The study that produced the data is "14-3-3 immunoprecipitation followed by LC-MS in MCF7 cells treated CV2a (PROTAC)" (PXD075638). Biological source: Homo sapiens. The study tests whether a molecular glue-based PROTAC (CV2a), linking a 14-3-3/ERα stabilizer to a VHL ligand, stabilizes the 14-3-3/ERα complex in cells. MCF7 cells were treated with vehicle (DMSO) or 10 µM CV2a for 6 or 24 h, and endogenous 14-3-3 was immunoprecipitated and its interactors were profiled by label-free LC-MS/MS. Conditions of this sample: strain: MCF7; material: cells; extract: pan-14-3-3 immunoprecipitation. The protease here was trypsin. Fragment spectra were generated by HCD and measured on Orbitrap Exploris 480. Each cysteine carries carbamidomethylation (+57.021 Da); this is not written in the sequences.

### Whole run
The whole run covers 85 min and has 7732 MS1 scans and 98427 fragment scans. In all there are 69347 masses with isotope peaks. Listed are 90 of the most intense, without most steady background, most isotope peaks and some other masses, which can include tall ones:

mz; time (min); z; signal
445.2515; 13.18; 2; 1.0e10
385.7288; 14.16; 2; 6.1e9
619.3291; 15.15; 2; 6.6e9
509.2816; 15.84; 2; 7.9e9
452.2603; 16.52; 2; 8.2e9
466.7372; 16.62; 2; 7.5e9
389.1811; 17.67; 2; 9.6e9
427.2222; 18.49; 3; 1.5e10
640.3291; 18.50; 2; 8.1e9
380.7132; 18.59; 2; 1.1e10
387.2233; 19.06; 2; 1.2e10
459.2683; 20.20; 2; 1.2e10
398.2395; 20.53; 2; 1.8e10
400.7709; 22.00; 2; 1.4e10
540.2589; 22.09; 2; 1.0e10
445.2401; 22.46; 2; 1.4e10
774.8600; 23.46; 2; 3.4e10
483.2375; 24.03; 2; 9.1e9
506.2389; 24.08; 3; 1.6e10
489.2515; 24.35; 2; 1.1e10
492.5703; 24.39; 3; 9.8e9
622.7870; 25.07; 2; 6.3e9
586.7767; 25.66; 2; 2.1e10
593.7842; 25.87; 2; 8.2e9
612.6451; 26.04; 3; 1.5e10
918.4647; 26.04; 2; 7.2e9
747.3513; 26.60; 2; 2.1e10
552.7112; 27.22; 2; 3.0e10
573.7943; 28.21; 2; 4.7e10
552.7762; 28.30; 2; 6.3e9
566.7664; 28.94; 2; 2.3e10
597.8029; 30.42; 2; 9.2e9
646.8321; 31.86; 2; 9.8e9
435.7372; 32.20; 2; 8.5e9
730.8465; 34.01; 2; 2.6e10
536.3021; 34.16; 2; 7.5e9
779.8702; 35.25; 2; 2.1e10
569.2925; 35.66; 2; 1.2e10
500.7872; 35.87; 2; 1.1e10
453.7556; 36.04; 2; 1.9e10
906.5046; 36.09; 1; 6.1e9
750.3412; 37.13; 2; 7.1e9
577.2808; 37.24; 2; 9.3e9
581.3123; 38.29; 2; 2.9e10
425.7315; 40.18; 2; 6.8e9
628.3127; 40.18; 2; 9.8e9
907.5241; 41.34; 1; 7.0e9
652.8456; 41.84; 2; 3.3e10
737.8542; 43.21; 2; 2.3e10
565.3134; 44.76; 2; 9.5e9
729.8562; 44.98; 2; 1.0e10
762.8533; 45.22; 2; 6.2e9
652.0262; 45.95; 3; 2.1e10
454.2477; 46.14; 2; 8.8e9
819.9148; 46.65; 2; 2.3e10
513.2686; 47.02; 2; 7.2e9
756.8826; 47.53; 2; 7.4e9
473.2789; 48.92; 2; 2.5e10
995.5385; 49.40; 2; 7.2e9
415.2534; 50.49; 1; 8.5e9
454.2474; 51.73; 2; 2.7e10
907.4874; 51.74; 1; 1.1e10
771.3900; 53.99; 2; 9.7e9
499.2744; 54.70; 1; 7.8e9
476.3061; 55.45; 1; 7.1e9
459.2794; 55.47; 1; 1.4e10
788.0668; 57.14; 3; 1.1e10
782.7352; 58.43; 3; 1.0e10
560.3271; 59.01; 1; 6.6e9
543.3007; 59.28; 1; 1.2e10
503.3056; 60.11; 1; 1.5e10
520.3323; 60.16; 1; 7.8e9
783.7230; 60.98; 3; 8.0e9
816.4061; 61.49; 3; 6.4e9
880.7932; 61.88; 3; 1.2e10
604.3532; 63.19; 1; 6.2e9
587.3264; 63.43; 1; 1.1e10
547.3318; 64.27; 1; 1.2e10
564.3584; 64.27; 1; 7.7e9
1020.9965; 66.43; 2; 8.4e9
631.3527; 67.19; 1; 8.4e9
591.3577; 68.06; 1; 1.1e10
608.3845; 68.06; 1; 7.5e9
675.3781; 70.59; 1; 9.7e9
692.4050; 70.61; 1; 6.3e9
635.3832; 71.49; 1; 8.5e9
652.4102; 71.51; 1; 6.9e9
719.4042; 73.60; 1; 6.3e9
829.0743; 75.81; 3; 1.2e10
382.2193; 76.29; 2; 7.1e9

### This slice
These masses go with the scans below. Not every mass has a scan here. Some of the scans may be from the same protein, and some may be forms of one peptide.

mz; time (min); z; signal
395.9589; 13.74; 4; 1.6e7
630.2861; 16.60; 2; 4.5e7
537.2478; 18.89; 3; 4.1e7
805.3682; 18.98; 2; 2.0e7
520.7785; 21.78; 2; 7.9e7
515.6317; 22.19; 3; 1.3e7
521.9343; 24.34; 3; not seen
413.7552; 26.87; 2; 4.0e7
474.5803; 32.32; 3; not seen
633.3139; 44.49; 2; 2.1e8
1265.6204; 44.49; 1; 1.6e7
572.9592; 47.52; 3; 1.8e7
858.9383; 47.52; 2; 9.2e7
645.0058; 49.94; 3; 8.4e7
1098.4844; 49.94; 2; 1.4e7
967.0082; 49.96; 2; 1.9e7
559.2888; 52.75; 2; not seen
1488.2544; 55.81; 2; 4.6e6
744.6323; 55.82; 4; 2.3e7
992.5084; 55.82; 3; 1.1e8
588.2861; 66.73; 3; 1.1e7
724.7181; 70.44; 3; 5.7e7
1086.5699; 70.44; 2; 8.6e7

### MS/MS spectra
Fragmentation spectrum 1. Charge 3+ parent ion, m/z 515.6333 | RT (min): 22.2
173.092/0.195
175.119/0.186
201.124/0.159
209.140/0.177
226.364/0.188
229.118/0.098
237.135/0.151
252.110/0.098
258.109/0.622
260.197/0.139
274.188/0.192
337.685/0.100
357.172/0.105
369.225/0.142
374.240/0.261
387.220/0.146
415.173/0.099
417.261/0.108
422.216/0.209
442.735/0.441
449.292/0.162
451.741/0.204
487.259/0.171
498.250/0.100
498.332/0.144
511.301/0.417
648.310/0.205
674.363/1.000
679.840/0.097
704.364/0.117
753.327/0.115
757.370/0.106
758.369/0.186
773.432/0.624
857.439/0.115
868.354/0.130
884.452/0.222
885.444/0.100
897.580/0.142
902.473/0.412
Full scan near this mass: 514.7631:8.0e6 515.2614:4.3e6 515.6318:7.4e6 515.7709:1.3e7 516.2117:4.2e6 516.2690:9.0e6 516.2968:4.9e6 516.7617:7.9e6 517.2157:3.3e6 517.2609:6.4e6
Fragment annotation:
| m/z | ion |
|---|---|
| 260.197 | y2 |
| 897.580 | y8 |
| 449.292 | y8^2 |
| 237.135 | b2 |
| 422.216 | b4 |
| 648.310 | b6 |
| 209.140 | a2 |
Candidates:
#1 HVQGPEPAKEVLLK (90%)
From: Cingulin (CGN, Q9P2M7)

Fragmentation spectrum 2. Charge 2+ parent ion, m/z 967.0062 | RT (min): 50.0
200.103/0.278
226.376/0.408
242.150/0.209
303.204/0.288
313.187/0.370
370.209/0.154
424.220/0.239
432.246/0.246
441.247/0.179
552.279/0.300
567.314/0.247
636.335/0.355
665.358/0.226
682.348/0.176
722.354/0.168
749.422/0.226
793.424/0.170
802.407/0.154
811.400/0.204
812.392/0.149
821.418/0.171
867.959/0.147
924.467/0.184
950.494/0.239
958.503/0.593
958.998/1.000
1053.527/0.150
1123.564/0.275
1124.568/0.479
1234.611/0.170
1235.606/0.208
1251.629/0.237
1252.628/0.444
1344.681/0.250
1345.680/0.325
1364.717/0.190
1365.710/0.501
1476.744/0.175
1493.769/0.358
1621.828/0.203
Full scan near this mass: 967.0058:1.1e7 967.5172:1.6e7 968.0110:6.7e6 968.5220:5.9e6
Fragment annotation:
| m/z | ion |
|---|---|
| 567.314 | y4 |
| 682.348 | y5 |
| 924.467 | y7 |
| 1123.564 | y9 |
| 1251.629 | y10 |
| 1364.717 | y11 |
| 200.103 | b2 |
| 313.187 | b3 |
| 441.247 | b4 |
| 802.407 | y13-17^2 |
| 424.220 | b4-17 |
| 552.279 | b5-17 |
| 665.358 | b6-17 |
| 793.424 | b7-17 |
| 958.503 | precursor-17^2 |
| 370.209 | int(LQQ) |
| 958.998 | precursor-17^2 isotope |
Candidates:
#1 QALQQLQAQLEDYKEK (99%)
From: Cingulin (CGN, Q9P2M7)

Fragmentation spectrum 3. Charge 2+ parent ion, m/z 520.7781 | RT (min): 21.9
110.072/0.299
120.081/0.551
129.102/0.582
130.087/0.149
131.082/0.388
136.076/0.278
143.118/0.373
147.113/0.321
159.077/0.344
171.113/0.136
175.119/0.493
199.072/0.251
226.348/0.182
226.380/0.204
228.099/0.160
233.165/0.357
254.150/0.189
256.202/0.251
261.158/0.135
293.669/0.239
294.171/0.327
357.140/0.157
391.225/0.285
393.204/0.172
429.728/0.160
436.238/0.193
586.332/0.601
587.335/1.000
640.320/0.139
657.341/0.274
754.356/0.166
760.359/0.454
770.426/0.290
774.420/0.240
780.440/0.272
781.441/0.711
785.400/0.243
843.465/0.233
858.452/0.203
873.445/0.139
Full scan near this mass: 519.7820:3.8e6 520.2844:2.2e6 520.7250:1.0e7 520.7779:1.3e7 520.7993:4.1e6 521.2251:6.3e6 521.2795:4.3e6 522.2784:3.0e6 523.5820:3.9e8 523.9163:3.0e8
Fragment annotation:
| m/z | ion |
|---|---|
| 175.119 | y1 |
Candidates:
#1 [-17.0265]-QRVEEQLR (60%)
From: Cingulin (CGN, Q9P2M7), if the peptide is right

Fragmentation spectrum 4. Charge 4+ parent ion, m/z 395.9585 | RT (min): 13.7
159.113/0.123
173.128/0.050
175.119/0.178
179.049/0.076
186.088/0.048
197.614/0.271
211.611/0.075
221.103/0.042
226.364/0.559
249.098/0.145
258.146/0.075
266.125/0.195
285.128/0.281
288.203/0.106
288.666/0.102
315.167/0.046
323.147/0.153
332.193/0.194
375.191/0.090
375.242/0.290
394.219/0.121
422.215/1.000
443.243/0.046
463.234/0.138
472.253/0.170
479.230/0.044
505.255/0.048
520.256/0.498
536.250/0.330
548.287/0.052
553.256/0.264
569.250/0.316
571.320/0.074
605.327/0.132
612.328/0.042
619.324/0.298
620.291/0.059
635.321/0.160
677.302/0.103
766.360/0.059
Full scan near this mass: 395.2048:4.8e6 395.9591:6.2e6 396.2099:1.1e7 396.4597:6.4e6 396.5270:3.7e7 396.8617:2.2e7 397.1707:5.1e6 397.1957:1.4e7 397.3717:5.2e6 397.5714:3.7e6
Fragment annotation:
| m/z | ion |
|---|---|
| 175.119 | y1 |
| 288.203 | y2 |
| 266.125 | b2 |
| 249.098 | b2-17 |
Candidates:
#1 QHVNDQKDQLSLR (90%)
From: Cingulin (CGN, Q9P2M7)

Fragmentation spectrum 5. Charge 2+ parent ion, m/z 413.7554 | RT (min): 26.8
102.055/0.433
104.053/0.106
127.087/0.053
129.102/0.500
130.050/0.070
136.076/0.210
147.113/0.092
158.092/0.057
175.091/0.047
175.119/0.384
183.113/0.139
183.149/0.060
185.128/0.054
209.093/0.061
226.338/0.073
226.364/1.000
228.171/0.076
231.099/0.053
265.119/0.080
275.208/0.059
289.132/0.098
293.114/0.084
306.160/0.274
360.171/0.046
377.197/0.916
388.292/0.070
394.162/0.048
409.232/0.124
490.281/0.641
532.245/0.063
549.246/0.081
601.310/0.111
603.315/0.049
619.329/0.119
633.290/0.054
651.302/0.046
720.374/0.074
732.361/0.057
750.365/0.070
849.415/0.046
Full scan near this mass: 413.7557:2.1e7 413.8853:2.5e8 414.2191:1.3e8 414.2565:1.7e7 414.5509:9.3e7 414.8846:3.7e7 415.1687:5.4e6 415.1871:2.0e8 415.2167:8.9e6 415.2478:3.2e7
Fragment annotation:
| m/z | ion |
|---|---|
| 147.113 | y1 |
| 275.208 | y2 |
| 388.292 | y3 |
| 129.102 | y1-18 |
| 183.113 | a2 |
| 102.055 | imm E |
Candidates:
#1 [-17.0265]-QVEVLKK (90%)
From: Cingulin (CGN, Q9P2M7)
Further peaks fit a co-eluting peptide: VKYETELAMR (3+), giving y1 175.119, b2 228.171, y2 306.160, y3 377.197, y4 490.281, y6 720.374, b6 750.365, y7 849.415

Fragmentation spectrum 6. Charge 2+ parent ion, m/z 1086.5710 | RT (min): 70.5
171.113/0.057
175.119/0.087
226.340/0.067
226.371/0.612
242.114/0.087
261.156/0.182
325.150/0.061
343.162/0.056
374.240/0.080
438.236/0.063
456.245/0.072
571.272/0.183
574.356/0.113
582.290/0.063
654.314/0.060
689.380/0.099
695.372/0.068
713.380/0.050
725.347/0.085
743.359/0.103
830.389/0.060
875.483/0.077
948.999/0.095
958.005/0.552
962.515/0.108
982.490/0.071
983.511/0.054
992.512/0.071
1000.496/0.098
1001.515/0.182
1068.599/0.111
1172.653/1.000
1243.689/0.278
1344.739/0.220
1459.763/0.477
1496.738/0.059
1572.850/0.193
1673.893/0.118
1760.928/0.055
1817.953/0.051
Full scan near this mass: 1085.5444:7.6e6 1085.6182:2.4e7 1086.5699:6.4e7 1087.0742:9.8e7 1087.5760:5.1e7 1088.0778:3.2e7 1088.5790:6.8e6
Fragment annotation:
| m/z | ion |
|---|---|
| 261.156 | y2 |
| 374.240 | y3 |
| 574.356 | y5 |
| 689.380 | y6 |
| 875.483 | y8 |
| 962.515 | y9 |
| 1172.653 | y11 |
| 1243.689 | y12 |
| 1344.739 | y13 |
| 1459.763 | y14 |
| 1572.850 | y15 |
| 1673.893 | y16 |
| 1760.928 | y17 |
| 1817.953 | y18 |
| 958.005 | y19^2 |
| 1001.515 | y20^2 |
| 171.113 | b2 |
| 713.380 | b8 |
| 1000.496 | b11 |
| 948.999 | y19-18^2 |
| 992.512 | y20-18^2 |
| 582.290 | b7-18 |
| 695.372 | b8-18 |
| 982.490 | b11-18 |
| 242.114 | int(SPG) |
| 343.162 | int(PGST) |
| 456.245 | int(PGSTI) |
| 571.272 | int(PGSTID) |
Candidates:
#1 VASPGSTIDTAPLSSVDSLINK (99%)
From: Cingulin (CGN, Q9P2M7)

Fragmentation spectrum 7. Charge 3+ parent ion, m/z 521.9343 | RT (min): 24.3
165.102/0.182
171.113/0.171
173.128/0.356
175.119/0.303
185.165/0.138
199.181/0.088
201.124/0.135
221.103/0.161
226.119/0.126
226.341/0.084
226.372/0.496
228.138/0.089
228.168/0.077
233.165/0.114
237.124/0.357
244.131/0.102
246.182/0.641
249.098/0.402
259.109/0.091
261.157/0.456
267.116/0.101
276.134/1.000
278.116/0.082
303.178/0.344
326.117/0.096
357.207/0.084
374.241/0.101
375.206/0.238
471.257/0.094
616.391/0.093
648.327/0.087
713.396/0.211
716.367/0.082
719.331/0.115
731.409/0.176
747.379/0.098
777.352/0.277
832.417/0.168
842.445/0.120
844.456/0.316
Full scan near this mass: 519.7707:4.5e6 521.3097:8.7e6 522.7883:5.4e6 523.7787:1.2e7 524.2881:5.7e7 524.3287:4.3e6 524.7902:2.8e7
Fragment annotation:
| m/z | ion |
|---|---|
| 175.119 | y1 |
| 731.409 | y6 |
| 249.098 | b2 |
| 713.396 | y6-18 |
| 357.207 | y6-18^2 |
| 221.103 | a2 |
Candidates:
#1 [-17.0265]-QHVNDQKDQLSLR (90%)
From: Cingulin (CGN, Q9P2M7)

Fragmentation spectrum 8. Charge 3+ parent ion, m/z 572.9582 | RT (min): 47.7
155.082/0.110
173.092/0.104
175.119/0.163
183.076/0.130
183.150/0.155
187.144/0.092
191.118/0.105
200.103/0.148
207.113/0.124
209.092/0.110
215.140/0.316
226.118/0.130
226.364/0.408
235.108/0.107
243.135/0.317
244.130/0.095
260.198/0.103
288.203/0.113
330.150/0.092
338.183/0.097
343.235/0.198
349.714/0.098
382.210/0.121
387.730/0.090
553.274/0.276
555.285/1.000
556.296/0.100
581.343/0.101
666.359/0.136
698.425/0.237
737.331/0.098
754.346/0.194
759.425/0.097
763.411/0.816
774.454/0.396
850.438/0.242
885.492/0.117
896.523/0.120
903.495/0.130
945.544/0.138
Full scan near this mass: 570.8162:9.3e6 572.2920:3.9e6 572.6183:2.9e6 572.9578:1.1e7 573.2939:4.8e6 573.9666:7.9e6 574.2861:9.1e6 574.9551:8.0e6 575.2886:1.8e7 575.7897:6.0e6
Fragment annotation:
| m/z | ion |
|---|---|
| 175.119 | y1 |
| 553.274 | y5 |
| 666.359 | y6 |
| 763.411 | y7 |
| 382.210 | y7^2 |
| 850.438 | y8 |
| 226.118 | b2 |
| 754.346 | b7 |
| 209.092 | b2-17 |
Candidates:
#1 QPAQSQNLSPLSGFSR (90%)
From: Cingulin (CGN, Q9P2M7)

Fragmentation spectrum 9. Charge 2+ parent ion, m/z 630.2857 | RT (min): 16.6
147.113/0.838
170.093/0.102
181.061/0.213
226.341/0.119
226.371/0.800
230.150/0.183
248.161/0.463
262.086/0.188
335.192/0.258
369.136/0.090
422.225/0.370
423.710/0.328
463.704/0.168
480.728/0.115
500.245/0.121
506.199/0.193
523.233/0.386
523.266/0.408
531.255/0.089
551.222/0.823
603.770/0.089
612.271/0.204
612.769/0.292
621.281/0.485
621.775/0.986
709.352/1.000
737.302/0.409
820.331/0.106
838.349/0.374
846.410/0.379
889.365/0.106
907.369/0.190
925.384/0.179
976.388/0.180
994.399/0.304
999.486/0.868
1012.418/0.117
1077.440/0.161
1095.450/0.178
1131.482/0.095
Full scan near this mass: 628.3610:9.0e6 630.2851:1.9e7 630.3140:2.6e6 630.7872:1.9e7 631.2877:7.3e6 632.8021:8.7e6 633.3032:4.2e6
Fragment annotation:
| m/z | ion |
|---|---|
| 147.113 | y1 |
| 248.161 | y2 |
| 335.192 | y3 |
| 422.225 | y4 |
| 709.352 | y6 |
| 846.410 | y7 |
| 423.710 | y7^2 |
| 480.728 | y8^2 |
| 531.255 | y9^2 |
| 551.222 | b5 |
| 737.302 | b6 |
| 838.349 | b7 |
| 925.384 | b8 |
| 1012.418 | b9 |
| 230.150 | y2-18 |
| 181.061 | b2-18 |
| 820.331 | b7-18 |
| 907.369 | b8-18 |
| 994.399 | b9-18 |
| 1095.450 | b10-18 |
| 621.281 | precursor-18^2 |
| 621.775 | precursor-17^2 |
Candidates:
#1 [-17.0265]-QSTNHWTSSTK (99%)
From: Cingulin (CGN, Q9P2M7)

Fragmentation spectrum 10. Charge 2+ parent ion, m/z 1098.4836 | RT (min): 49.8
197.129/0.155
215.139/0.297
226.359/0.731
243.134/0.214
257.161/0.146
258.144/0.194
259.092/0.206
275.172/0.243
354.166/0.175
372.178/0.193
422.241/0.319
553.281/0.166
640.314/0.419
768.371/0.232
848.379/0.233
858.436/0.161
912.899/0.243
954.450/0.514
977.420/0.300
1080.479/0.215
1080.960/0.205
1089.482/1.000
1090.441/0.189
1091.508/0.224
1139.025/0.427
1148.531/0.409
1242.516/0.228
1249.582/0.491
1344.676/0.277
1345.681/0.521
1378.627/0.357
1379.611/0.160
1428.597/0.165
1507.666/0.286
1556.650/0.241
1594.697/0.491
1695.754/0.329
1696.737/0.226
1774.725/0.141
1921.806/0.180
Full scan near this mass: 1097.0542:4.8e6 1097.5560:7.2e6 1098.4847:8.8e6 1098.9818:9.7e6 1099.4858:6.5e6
Fragment annotation:
| m/z | ion |
|---|---|
| 275.172 | y2 |
| 422.241 | y3 |
| 553.281 | y4 |
| 640.314 | y5 |
| 768.371 | y6 |
| 954.450 | y7 |
| 1091.508 | y8 |
| 1148.531 | y9 |
| 1249.582 | y10 |
| 1378.627 | y11 |
| 1507.666 | y12 |
| 1594.697 | y13 |
| 1695.754 | y14 |
| 848.379 | y14^2 |
| 912.899 | y15^2 |
| 977.420 | y16^2 |
| 243.134 | b2 |
| 372.178 | b3 |
| 1242.516 | b11 |
| 1428.597 | b12 |
| 1556.650 | b13 |
| 1774.725 | b15 |
| 1921.806 | b16 |
| 257.161 | y2-18 |
| 258.144 | y2-17 |
| 354.166 | b3-18 |
| 215.139 | a2 |
| 1089.482 | precursor-18^2 |
| 259.092 | int(EE) |
Candidates:
#1 ELEETSEETGHWQSMFQK (99%)
From: Cingulin (CGN, Q9P2M7)

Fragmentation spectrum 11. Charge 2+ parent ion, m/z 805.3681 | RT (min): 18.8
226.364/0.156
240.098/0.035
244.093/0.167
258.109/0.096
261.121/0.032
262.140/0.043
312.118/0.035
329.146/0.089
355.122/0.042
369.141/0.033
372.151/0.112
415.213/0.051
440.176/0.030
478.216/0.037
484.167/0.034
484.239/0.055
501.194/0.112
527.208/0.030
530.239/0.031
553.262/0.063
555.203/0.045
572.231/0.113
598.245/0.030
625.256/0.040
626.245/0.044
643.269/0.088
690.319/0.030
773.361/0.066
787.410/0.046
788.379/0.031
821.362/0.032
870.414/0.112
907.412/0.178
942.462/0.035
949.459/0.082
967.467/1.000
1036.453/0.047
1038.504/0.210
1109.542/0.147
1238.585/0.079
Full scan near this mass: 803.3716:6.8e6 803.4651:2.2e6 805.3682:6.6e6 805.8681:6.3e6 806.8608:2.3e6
Fragment annotation:
| m/z | ion |
|---|---|
| 415.213 | y3 |
| 530.239 | y4 |
| 773.361 | y7 |
| 870.414 | y8 |
| 967.467 | y9 |
| 484.239 | y9^2 |
| 1038.504 | y10 |
| 1109.542 | y11 |
| 1238.585 | y12 |
| 244.093 | b2 |
| 372.151 | b3 |
| 501.194 | b4 |
| 572.231 | b5 |
| 643.269 | b6 |
| 949.459 | y9-18 |
| 355.122 | b3-17 |
| 484.167 | b4-17 |
| 555.203 | b5-17 |
| 625.256 | b6-18 |
| 626.245 | b6-17 |
| 240.098 | int(QE-18) |
| 258.109 | int(QE) |
| 329.146 | int(QEA) |
| 553.262 | int(PPGSVD) |
Candidates:
#1 DQQEAAPPGSVDHMK (99%)
From: Cingulin (CGN, Q9P2M7)

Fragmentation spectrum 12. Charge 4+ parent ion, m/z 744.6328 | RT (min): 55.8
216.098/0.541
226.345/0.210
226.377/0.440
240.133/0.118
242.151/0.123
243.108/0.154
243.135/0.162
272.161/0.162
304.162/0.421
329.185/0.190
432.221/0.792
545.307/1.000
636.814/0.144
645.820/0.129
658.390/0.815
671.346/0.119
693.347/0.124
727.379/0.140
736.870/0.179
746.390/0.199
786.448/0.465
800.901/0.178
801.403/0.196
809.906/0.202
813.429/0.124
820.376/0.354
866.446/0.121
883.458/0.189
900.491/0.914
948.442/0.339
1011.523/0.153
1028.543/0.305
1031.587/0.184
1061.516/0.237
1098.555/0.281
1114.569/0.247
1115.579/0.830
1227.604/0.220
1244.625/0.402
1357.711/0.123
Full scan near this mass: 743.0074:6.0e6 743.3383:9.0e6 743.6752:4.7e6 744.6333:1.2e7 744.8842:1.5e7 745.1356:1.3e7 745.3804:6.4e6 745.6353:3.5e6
Fragment annotation:
| m/z | ion |
|---|---|
| 304.162 | y2 |
| 432.221 | y3 |
| 545.307 | y4 |
| 658.390 | y5 |
| 786.448 | y6 |
| 900.491 | y7 |
| 1028.543 | y8 |
| 1115.579 | y9 |
| 1244.625 | y10 |
| 1357.711 | y11 |
| 272.161 | b3 |
| 820.376 | b8 |
| 645.820 | b13^2 |
| 809.906 | b16^2 |
| 866.446 | b17^2 |
| 883.458 | y7-17 |
| 1011.523 | y8-17 |
| 1098.555 | y9-17 |
| 1227.604 | y10-17 |
| 636.814 | b13-18^2 |
| 736.870 | b15-18^2 |
| 800.901 | b16-18^2 |
| 801.403 | b16-17^2 |
| 216.098 | int(SQ) |
| 242.151 | int(QL) |
| 243.108 | int(QN) |
| 243.135 | int(LE) |
| 329.185 | int(LSQ) |
Candidates:
#1 LASSEGFQKPSASLSQLESQNQLLQER (99%)
From: Cingulin (CGN, Q9P2M7)

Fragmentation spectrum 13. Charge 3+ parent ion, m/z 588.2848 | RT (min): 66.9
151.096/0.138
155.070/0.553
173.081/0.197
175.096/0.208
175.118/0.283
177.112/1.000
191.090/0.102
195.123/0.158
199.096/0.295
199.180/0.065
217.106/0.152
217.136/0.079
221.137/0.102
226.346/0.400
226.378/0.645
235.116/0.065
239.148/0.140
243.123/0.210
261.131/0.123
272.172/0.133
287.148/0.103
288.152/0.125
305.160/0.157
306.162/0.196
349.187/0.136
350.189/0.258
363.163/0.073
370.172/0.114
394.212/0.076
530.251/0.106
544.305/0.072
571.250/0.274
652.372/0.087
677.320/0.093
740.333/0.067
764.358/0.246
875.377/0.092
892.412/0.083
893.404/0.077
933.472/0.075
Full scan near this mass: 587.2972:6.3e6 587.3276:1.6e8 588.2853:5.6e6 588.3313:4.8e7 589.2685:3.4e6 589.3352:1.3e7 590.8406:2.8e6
Fragment annotation:
| m/z | ion |
|---|---|
| 175.118 | y1 |
| 272.172 | y2 |
| 530.251 | y4 |
| 677.320 | y5 |
| 764.358 | y6 |
| 892.412 | y7 |
| 875.377 | y7-17 |
| 740.333 | b6-18 |
Candidates:
#1 QTQDWVLQSFEEPR (90%)
From: Cingulin (CGN, Q9P2M7)

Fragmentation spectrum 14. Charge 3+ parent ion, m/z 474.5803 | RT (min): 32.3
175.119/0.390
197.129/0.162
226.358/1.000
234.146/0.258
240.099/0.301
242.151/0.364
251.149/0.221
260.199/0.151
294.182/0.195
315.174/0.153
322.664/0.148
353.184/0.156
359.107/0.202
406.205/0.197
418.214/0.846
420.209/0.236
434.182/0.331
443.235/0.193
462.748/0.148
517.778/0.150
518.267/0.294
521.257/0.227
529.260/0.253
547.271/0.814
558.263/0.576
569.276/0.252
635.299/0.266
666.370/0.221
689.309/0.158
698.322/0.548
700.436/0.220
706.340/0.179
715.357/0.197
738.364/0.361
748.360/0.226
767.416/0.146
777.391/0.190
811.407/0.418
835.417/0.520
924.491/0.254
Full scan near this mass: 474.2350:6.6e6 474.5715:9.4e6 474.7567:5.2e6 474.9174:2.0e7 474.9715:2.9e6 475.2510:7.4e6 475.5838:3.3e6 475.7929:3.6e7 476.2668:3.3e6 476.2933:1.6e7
Fragment annotation:
| m/z | ion |
|---|---|
| 294.182 | y2 |
| 666.370 | y5 |
| 767.416 | y6 |
| 315.174 | b3 |
| 443.235 | b4 |
| 558.263 | b5 |
| 738.364 | b7-18 |
Candidates:
#1 RSAQDPTMLQFK (99%)
From: Cingulin (CGN, Q9P2M7)
Further peaks fit a co-eluting peptide: EQLQLLEEQHR (3+), giving y1 175.119, y4 569.276, y5 698.322, y6 811.407, y7 924.491

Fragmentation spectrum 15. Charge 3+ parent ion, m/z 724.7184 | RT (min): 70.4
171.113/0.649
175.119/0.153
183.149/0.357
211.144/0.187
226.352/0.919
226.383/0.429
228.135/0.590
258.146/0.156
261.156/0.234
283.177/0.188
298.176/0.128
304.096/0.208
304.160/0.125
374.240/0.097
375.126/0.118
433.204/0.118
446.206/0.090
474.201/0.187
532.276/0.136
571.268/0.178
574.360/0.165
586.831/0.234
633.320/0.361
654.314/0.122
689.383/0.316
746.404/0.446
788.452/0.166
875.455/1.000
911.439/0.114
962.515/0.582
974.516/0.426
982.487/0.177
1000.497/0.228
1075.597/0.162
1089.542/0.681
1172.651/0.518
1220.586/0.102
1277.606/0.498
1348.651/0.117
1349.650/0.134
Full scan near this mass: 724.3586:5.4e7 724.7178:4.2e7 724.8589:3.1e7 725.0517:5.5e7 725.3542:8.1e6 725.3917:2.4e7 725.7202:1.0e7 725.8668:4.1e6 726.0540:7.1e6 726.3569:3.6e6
The same neutral mass as scan 6, at another charge and at about the same time. Recurring here: scan 6's b2, b11, y2, y3, y5, y6, y9 and y11.
Fragment annotation:
| m/z | ion |
|---|---|
| 261.156 | y2 |
| 374.240 | y3 |
| 574.360 | y5 |
| 689.383 | y6 |
| 788.452 | y7 |
| 962.515 | y9 |
| 1075.597 | y10 |
| 1172.651 | y11 |
| 586.831 | y11^2 |
| 171.113 | b2 |
| 258.146 | b3 |
| 1000.497 | b11 |
| 911.439 | b10-18 |
| 982.487 | b11-18 |
| 298.176 | int(PLS) |
| 571.268 | int(PGSTID) |
Candidates:
#1 VASPGSTIDTAPLSSVDSLINK (90%)
From: Cingulin (CGN, Q9P2M7)
Further peaks fit a co-eluting peptide: VAGMDVELTVEER (2+), giving y1 175.119, b3 228.135, y2 304.160, y3 433.204, b5 474.201, y4 532.276, y5 633.320, y6 746.404, y8 974.516, y9 1089.542, y10 1220.586, y11 1277.606, y12 1348.651

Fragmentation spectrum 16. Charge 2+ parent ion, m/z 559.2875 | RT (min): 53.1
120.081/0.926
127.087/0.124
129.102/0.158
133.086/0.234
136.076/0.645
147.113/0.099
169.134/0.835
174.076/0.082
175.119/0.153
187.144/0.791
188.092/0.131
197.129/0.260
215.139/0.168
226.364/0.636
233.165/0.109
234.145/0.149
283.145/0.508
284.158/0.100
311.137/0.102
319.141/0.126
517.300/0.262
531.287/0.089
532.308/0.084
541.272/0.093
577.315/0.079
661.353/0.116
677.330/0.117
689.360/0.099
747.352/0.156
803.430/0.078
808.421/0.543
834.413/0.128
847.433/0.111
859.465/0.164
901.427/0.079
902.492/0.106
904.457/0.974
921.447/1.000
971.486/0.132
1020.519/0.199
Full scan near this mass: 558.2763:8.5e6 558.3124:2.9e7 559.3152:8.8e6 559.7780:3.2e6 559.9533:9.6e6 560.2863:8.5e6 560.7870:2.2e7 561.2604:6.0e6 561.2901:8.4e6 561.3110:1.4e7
Fragment annotation:
| m/z | ion |
|---|---|
| 175.119 | y1 |
| 577.315 | y5 |
| 834.413 | y8 |
| 921.447 | y9 |
| 1020.519 | y10 |
| 197.129 | b2 |
| 284.158 | b3 |
| 169.134 | a2 |
Candidates:
#1 PVSGAEMGTLR (99%)
From: Cingulin (CGN, Q9P2M7)

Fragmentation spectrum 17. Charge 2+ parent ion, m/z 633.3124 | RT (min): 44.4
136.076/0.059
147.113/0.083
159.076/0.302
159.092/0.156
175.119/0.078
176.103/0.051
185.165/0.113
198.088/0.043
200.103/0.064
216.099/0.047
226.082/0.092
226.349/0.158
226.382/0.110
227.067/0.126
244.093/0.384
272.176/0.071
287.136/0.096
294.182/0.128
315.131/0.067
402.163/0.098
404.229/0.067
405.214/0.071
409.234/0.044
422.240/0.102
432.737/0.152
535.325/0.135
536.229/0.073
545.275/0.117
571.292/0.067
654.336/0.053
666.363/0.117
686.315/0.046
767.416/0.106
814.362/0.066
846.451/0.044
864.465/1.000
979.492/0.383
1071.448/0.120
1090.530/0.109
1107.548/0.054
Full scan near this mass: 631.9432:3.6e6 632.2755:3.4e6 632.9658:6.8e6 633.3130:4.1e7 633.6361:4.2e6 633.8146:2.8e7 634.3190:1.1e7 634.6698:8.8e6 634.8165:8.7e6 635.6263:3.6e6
Relative to scan 14, the neutral mass is about 156.11 Da lighter. Recurring here: that scan's y2, y5 and y6. Moved by the same mass: scan 14's b5 to 402.163 (b4 here).
Fragment annotation:
| m/z | ion |
|---|---|
| 147.113 | y1 |
| 294.182 | y2 |
| 422.240 | y3 |
| 535.325 | y4 |
| 666.363 | y5 |
| 767.416 | y6 |
| 864.465 | y7 |
| 432.737 | y7^2 |
| 979.492 | y8 |
| 1107.548 | y9 |
| 159.076 | b2 |
| 287.136 | b3 |
| 402.163 | b4 |
| 404.229 | y3-18 |
| 405.214 | y3-17 |
| 846.451 | y7-18 |
| 1090.530 | y9-17 |
| 545.275 | y9-18^2 |
| 200.103 | int(AQ) |
| 216.099 | int(QD-28) |
| 244.093 | int(QD) |
| 315.131 | int(AQD) |
| 571.292 | int(PTMLQ) |
Candidates:
#1 SAQDPTMLQFK (99%)
From: Cingulin (CGN, Q9P2M7)
Further peaks fit a co-eluting peptide: VLWLAENPCCGTSPHR (3+), giving y1 175.119, y3 409.234, y6 654.336, y7 814.362, y9 1071.448

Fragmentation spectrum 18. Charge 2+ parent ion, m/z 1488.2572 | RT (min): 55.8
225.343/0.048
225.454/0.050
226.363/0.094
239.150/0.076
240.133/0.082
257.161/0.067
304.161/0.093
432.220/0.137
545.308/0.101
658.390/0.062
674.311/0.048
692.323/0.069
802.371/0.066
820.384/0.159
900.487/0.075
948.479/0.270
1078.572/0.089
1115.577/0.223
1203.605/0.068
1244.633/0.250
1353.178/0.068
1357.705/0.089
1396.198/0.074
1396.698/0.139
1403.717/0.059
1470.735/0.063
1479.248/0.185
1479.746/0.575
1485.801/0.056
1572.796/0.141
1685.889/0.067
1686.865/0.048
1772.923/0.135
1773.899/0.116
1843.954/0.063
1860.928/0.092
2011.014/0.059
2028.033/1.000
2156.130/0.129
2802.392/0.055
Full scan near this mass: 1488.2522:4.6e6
Same neutral mass as scan 12, at another charge and at about the same time. Recurring here: that scan's y2, y3, y4, y5, y7, y9, y10 and y11.
Fragment annotation:
| m/z | ion |
|---|---|
| 304.161 | y2 |
| 432.220 | y3 |
| 545.308 | y4 |
| 658.390 | y5 |
| 900.487 | y7 |
| 1115.577 | y9 |
| 1244.633 | y10 |
| 1357.705 | y11 |
| 1572.796 | y13 |
| 1685.889 | y14 |
| 1772.923 | y15 |
| 1843.954 | y16 |
| 2028.033 | y18 |
| 2156.130 | y19 |
| 1078.572 | y19^2 |
| 1396.198 | y25^2 |
| 692.323 | b7 |
| 820.384 | b8 |
| 948.479 | b9 |
| 1203.605 | b12 |
| 1403.717 | b14 |
| 1860.928 | b18 |
| 2011.014 | y18-17 |
| 674.311 | b7-18 |
| 802.371 | b8-18 |
| 1479.248 | precursor-18^2 |
| 1479.746 | precursor-17^2 |
| 257.161 | int(QK) |
| 1396.698 | y25^2 isotope |
Candidates:
#1 LASSEGFQKPSASLSQLESQNQLLQER (99%)
From: Cingulin (CGN, Q9P2M7)

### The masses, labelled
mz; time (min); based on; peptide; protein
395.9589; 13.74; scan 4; QHVNDQKDQLSLR; CGN
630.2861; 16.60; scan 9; [-17.0265]-QSTNHWTSSTK; CGN
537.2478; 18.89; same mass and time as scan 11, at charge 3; DQQEAAPPGSVDHMK; CGN
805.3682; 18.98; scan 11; DQQEAAPPGSVDHMK; CGN
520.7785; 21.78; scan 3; [-17.0265]-QRVEEQLR (uncertain); CGN, if the peptide is right
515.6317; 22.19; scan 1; HVQGPEPAKEVLLK; CGN
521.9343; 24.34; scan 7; [-17.0265]-QHVNDQKDQLSLR; CGN
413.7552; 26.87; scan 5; [-17.0265]-QVEVLKK; CGN
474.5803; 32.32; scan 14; RSAQDPTMLQFK; CGN
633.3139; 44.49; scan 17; SAQDPTMLQFK; CGN
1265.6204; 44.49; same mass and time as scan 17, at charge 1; SAQDPTMLQFK; CGN
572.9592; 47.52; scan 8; QPAQSQNLSPLSGFSR; CGN
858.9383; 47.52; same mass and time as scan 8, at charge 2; QPAQSQNLSPLSGFSR; CGN
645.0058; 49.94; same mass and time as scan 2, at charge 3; QALQQLQAQLEDYKEK; CGN
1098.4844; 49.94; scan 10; ELEETSEETGHWQSMFQK; CGN
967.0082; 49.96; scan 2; QALQQLQAQLEDYKEK; CGN
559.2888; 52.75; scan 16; PVSGAEMGTLR; CGN
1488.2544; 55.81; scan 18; LASSEGFQKPSASLSQLESQNQLLQER; CGN
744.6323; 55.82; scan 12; LASSEGFQKPSASLSQLESQNQLLQER; CGN
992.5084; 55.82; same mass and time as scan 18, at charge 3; LASSEGFQKPSASLSQLESQNQLLQER; CGN
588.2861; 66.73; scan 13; QTQDWVLQSFEEPR; CGN
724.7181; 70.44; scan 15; VASPGSTIDTAPLSSVDSLINK; CGN
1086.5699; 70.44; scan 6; VASPGSTIDTAPLSSVDSLINK; CGN

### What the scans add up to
- Scans 1, 2, 4, 5, 6, 7, 8, 9, 10, 11, 12, 13, 14, 15, 16, 17 and 18: 14 peptides of Cingulin (CGN, Q9P2M7). These scans cover residues 26-36, 163-184, 230-240, 250-265, 268-293, 301-315, 454-467, 560-577, 626-632, 867-882, 1034-1060 and 1094-1106 of its 1203 residues. Scan 3 may belong here too.